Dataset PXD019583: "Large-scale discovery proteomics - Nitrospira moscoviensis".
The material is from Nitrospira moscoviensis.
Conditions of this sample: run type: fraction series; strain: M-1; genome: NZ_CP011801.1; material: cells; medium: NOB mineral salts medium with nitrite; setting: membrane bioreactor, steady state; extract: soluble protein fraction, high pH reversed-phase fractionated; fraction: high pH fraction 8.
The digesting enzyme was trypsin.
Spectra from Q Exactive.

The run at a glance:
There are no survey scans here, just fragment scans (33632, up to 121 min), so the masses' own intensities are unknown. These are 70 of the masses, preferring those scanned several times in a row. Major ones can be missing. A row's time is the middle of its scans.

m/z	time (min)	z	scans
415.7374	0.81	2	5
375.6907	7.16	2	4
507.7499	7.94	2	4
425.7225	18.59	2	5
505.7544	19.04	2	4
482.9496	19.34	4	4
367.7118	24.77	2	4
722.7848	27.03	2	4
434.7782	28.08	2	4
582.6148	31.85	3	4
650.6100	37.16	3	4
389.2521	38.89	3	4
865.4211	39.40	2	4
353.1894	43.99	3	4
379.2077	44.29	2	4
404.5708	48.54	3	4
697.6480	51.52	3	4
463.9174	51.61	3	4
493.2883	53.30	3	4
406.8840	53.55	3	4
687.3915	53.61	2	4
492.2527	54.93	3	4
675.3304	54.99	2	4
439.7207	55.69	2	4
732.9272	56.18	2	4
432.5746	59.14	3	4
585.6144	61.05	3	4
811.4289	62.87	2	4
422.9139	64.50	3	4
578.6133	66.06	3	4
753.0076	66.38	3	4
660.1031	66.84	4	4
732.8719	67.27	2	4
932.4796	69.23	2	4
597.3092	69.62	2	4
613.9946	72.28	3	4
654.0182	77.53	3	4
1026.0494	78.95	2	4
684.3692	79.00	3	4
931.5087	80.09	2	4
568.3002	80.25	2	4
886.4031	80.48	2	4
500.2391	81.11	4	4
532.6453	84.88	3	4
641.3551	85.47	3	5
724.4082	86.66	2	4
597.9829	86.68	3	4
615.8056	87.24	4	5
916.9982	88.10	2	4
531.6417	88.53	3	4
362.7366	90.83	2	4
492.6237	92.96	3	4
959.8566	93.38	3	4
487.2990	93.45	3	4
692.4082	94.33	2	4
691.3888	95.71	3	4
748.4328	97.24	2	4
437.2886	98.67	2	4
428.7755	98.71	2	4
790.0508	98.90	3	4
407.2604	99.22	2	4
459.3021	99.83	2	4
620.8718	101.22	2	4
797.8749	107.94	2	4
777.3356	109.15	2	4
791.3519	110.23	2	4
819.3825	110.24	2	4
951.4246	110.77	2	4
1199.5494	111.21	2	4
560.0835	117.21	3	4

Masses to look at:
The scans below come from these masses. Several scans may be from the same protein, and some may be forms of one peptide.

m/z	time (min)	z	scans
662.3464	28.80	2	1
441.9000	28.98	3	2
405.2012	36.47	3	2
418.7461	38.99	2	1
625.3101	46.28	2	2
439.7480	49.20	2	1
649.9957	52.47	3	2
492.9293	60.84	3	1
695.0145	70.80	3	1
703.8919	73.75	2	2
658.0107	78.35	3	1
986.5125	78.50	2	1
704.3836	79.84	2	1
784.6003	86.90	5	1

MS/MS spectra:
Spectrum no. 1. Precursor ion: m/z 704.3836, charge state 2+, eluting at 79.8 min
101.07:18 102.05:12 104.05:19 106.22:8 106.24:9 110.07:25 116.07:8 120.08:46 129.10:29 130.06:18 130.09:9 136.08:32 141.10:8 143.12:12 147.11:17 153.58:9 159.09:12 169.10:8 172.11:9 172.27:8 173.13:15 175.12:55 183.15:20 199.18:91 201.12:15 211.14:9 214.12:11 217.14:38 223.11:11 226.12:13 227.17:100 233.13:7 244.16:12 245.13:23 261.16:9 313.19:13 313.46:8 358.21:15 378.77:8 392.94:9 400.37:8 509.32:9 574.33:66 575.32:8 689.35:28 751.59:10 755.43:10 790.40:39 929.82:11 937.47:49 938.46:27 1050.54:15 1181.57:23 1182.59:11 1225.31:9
Fragment ions: imm(Q) (101.07), imm(M) (104.05), imm(F) (120.08), int SI-CO (173.13), y1+ (175.12), a2+ (199.18), int SI (201.12), int IM-CO (217.14), b2+ (227.17), int IM (245.13), int LF (261.16), b3+ (358.21), y5+ (574.33), y6+ (689.35), y7+ (790.40), y8+ (937.47), y9+ (1050.54)
Putative peptide: LIMLFTN[+0.9840]QASIR - fairly high, 95%

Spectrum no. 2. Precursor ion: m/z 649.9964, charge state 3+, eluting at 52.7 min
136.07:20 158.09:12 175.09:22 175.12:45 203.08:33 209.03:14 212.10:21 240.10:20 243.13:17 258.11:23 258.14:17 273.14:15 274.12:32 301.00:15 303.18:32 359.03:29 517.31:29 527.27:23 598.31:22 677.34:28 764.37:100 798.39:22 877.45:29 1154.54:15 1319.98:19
Fragment ions: y1-NH3+ (158.09), y1+ (175.12), int EQ-H2O (240.10), int LE (243.13), int EQ (258.11), y3+ (303.18), y5+ (517.31), b9-H2O++ (527.27), y6+ (677.34), y7+ (764.37), y8+ (877.45)
Putative peptide: TKDVLEQEQISC[+57.0215]TLAGR - fairly high, 90%

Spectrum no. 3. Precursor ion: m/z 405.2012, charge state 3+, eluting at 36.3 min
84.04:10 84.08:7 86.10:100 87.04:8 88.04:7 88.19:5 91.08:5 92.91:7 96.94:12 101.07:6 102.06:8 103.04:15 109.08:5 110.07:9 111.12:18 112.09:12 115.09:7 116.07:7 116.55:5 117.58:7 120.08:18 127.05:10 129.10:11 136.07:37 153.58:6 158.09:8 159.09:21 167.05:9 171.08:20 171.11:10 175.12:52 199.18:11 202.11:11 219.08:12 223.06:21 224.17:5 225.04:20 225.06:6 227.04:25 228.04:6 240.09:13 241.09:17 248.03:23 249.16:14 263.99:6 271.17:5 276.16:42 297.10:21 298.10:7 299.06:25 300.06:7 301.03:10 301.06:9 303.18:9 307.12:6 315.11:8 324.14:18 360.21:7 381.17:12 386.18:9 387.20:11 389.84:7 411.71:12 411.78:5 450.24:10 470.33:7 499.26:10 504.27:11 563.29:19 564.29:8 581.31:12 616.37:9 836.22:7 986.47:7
Fragment ions: imm(E-H2O) (84.04), imm(L/I) (86.10), imm(D) (88.04), imm(E) (102.06), imm(H) (110.07), imm(R-NH3) (112.09), y1-NH3+ (158.09), imm(W) (159.09), y1+ (175.12), y2+ (276.16), b2+ (324.14), b3+ (381.17), y3-H2O+ (387.20), y4+ (504.27)
Putative peptide: WHGLTDVETR - high, 98%

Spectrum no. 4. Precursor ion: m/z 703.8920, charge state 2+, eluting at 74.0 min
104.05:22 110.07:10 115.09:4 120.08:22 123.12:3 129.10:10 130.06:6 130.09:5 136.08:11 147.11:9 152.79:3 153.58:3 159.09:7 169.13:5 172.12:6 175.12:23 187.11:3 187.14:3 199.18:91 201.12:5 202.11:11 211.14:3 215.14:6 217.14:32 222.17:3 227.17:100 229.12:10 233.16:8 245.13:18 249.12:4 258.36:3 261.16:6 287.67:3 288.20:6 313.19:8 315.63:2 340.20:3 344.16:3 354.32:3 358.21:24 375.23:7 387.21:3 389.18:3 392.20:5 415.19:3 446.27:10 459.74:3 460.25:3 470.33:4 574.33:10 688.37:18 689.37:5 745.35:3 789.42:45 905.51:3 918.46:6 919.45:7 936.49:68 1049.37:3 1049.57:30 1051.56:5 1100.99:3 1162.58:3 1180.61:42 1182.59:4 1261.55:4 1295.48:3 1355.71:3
Against scan 1, this peptide measures about 0.98 Da lighter. Recurring here: that scan's b2+, b3+, y1+ and y5+. Moved by the same mass: that scan's y6+ to 688.37, y7+ to 789.42, y8+ to 936.49, y9+ to 1049.57.
Fragment ions: imm(M) (104.05), imm(F) (120.08), y1+ (175.12), a2+ (199.18), int SI (201.12), int IM-CO (217.14), b2+ (227.17), int LF-CO (233.16), int IM (245.13), int FT (249.12), int LF (261.16), y2+ (288.20), b3-H2O+ (340.20), int TNQ (344.16), b3+ (358.21), y3+ (375.23), int MLF (392.20), int TNQA (415.19), y4+ (446.27), y8-H2O++ (459.74), y5+ (574.33), y6+ (688.37), y7+ (789.42), y8-NH3+ (919.45), y8+ (936.49), y9+ (1049.57), y10+ (1180.61)
Putative peptide: LIMLFTNQASIR - high, 99%

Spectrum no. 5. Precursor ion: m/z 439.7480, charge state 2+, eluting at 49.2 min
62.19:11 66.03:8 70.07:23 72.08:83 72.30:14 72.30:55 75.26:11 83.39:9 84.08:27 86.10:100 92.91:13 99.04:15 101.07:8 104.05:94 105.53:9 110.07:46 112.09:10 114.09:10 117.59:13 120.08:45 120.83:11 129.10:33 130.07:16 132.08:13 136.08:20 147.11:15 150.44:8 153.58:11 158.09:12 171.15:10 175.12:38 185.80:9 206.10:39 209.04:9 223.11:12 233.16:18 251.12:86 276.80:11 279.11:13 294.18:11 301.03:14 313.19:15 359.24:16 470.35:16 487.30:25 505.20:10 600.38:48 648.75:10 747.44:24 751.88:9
Fragment ions: imm(L/I) (86.10), imm(Q) (101.07), imm(M) (104.05), imm(R-NH3) (112.09), imm(F) (120.08), y1-NH3+ (158.09), y1+ (175.12), a2+ (251.12), b2+ (279.11), int LQA (313.19), y3+ (359.24), y4+ (487.30), y5+ (600.38), y6+ (747.44)
Putative peptide: MFLQAIR - high, 99%

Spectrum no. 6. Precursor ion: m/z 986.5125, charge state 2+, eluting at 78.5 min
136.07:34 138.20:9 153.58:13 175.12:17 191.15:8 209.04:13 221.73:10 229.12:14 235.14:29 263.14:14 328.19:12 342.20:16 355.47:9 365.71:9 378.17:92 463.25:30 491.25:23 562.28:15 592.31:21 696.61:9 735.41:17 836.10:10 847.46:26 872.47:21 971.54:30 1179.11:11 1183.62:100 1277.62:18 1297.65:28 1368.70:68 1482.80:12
Fragment ions: imm(Y) (136.07), y1+ (175.12), int DL (229.12), a2+ (235.14), b2+ (263.14), int VDL (328.19), int DLI (342.20), b3+ (378.17), a4+ (463.25), b4+ (491.25), y10++ (592.31), y6+ (735.41), y7+ (872.47), y8+ (971.54), y10+ (1183.62), y11+ (1297.65), y12+ (1368.70)
Putative peptide: YVDLIANPDVHQIFATR - high, 99%

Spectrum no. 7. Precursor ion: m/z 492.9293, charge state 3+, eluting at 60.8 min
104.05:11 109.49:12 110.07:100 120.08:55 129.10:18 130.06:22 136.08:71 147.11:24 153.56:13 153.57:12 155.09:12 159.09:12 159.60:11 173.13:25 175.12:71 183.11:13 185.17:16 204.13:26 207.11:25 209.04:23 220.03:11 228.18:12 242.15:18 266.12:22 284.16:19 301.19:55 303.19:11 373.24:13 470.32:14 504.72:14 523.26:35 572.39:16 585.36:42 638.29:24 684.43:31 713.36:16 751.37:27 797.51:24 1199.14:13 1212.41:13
Fragment ions: imm(Y) (136.08), y1+ (175.12), b2+ (242.15), y4+ (523.26), y5+ (638.29), y6+ (751.37)
Putative peptide: QILGNTVLDYQGR - fairly high, 90%

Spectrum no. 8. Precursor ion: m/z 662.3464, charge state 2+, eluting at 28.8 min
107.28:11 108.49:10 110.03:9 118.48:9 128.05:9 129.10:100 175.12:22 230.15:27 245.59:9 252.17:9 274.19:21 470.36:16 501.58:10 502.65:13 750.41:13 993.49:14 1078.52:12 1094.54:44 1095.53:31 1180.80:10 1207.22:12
Fragment ions: y1+ (175.12), b2+ (230.15), y2+ (274.19), y6+ (750.41), y8+ (993.49), y9+ (1094.54)
Putative peptide: TKTNEFTVEVR - high, 99%

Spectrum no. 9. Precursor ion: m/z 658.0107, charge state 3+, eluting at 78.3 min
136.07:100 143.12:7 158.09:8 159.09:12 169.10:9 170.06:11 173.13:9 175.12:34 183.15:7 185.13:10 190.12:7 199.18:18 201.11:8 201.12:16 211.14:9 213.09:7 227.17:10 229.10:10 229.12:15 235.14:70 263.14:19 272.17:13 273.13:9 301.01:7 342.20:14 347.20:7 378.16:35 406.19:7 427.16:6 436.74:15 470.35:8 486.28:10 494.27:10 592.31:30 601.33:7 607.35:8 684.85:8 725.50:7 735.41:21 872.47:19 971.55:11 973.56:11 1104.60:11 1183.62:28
Same neutral mass as scan 6, at another charge and at about the same time. The peaks in common include that scan's b2+, b3+, y1+, y6+, y7+, y8+, y10+ and y10++.
Fragment ions: imm(Y) (136.07), y1-NH3+ (158.09), y1+ (175.12), int IA (185.13), int LI-CO (199.18), int DL-CO (201.12), int PD (213.09), int LI (227.17), int DL (229.12), a2+ (235.14), b2+ (263.14), int DLI (342.20), y3+ (347.20), b3+ (378.16), y7++ (436.74), y8++ (486.28), y4+ (494.27), y10++ (592.31), y5+ (607.35), y12++ (684.85), y6+ (735.41), y7+ (872.47), y8+ (971.55), y10+ (1183.62)
Putative peptide: YVDLIANPDVHQIFATR - high, 99%

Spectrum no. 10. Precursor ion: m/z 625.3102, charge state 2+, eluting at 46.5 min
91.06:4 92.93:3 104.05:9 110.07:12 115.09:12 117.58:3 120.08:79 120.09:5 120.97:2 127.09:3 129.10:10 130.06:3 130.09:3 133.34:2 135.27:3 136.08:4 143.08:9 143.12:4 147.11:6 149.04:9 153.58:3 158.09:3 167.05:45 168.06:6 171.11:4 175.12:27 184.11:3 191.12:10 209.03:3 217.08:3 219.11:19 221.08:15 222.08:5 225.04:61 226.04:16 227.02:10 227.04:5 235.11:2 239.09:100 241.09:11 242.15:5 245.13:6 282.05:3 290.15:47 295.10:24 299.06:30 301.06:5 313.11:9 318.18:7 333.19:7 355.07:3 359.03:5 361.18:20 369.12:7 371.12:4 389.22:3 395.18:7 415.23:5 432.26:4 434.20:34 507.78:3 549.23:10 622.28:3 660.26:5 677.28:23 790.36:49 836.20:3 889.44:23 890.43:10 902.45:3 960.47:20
Fragment ions: a2+ (115.09), imm(F) (120.08), b2+ (143.08), y1-NH3+ (158.09), y1+ (175.12), b3+ (290.15), int FAV (318.18), a4+ (333.19), b4+ (361.18), int AFAV (389.22), y4+ (434.20), y5+ (549.23), y6-NH3+ (660.26), y6+ (677.28), y7+ (790.36), y8+ (889.44), b10+ (960.47)
Putative peptide: AAFAVLQDGSDR - high, 99%

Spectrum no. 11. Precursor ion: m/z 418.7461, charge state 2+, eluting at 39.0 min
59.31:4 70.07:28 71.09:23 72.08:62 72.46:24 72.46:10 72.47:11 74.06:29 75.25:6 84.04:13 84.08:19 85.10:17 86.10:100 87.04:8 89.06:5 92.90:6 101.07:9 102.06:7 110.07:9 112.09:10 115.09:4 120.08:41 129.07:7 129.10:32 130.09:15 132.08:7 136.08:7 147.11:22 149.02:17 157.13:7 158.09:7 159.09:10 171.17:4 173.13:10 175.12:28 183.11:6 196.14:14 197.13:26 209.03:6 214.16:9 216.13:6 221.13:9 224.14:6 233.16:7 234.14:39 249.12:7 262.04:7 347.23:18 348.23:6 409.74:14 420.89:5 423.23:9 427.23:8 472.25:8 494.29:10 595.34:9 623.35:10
Fragment ions: imm(T) (74.06), imm(Q-NH3) (84.04), imm(K-NH3) (84.08), imm(L/I) (86.10), a1+ (101.07), imm(F) (120.08), y1-H2O+ (129.10), y1-NH3+ (130.09), y1+ (147.11), a2+ (214.16), y2-H2O+ (216.13), b2-H2O+ (224.14), y2+ (234.14), y3+ (347.23), p-H2O++ (409.74), b4-H2O+ (472.25), y4+ (494.29), y5+ (595.34)
Putative peptide: QLTFLSK - high, 99%

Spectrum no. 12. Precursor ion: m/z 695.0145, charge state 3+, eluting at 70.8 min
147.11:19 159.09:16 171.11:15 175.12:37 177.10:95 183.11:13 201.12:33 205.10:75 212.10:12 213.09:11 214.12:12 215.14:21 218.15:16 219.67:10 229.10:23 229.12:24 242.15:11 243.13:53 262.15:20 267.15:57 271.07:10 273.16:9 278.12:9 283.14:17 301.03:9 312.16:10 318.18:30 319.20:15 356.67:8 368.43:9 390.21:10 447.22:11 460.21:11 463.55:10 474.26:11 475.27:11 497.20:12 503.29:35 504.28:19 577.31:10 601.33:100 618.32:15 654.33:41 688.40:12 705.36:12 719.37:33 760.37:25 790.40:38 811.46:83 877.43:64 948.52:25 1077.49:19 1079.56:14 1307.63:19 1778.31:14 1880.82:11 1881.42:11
Fragment ions: y1+ (147.11), a2+ (177.10), y2-NH3+ (201.12), b2+ (205.10), int PGG (212.10), int LE-CO (215.14), y2+ (218.15), int PM (229.10), int EV (229.12), int LE (243.13), int PGGA (283.14), b3+ (318.18), y3+ (319.20), b4+ (447.22), int PMMH (497.20), y7+ (601.33), y13++ (654.33), y15-H2O++ (760.37), y9+ (811.46), y10+ (948.52), y11+ (1079.56)
Putative peptide: GFLEVETPMMHPIPGGATAK - high, 99%

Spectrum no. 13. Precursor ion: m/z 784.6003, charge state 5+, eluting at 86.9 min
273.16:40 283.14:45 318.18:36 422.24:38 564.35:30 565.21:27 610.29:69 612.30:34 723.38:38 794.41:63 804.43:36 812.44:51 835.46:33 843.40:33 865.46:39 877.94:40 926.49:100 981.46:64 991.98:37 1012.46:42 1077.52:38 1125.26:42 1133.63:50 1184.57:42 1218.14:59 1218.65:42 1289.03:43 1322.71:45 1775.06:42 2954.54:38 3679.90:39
Fragment ions: int PGGA (283.14), b3+ (318.18), int PIPGG (422.24), y4+ (564.35), y14++ (804.43), y7+ (835.46), y16++ (926.49), y10+ (1133.63), y25++ (1322.71)
Putative peptide: GFLEVETPMMHPIPGGATAKPFVTHHNALGVDLYLR isolated at M+3 - low, 60% or anything else - low, 40%

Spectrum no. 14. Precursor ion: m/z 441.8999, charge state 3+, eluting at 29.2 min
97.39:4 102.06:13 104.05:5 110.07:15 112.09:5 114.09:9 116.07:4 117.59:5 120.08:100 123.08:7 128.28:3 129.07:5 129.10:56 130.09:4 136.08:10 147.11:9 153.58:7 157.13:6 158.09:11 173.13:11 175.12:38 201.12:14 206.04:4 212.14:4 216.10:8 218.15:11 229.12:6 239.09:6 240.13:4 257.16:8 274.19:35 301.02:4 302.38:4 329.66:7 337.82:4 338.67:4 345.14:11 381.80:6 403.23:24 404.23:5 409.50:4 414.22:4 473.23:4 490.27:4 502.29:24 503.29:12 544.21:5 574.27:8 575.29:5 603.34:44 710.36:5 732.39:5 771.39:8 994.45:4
Fragment ions: imm(E) (102.06), imm(R-NH3) (112.09), imm(F) (120.08), y1-NH3+ (158.09), int TV-CO (173.13), y1+ (175.12), int TV (201.12), b2-H2O+ (212.14), int TN (216.10), int VE (229.12), y2-NH3+ (257.16), y2+ (274.19), int TNE (345.14), y3+ (403.23), y4+ (502.29), b5+ (574.27), b10++ (575.29), y5+ (603.34), y6-H2O+ (732.39)
Putative peptide: TKTNEFTVEVR - high, 98%

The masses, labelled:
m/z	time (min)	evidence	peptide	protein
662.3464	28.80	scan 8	TKTNEFTVEVR	lysU
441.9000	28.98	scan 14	TKTNEFTVEVR	lysU
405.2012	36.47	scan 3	WHGLTDVETR	lysU
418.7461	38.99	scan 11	QLTFLSK	lysU
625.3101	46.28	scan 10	AAFAVLQDGSDR	lysU
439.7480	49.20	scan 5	MFLQAIR	cls
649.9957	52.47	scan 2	TKDVLEQEQISC[+57.0215]TLAGR	lysU
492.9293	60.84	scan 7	QILGNTVLDYQGR	lysU
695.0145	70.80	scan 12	GFLEVETPMMHPIPGGATAK	lysU
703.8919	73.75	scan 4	LIMLFTNQASIR	lysU
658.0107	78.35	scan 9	YVDLIANPDVHQIFATR	lysU
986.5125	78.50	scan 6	YVDLIANPDVHQIFATR	lysU
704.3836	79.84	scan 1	LIMLFTN[+0.9840]QASIR	lysU
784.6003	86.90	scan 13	GFLEVETPMMHPIPGGATAKPFVTHHNALGVDLYLR isolated at M+3 (uncertain)	lysU, if the peptide is right

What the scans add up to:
- Scans 1, 2, 3, 4, 6, 7, 8, 9, 10, 11, 12 and 14: 9 peptides of Lysine--tRNA ligase (lysU, A0A0K2GCL3). These scans cover residues 47-63, 73-84, 120-137, 146-155, 160-176, 191-210, 293-305 and 470-481 of its 494 residues. Scan 13 may belong here too.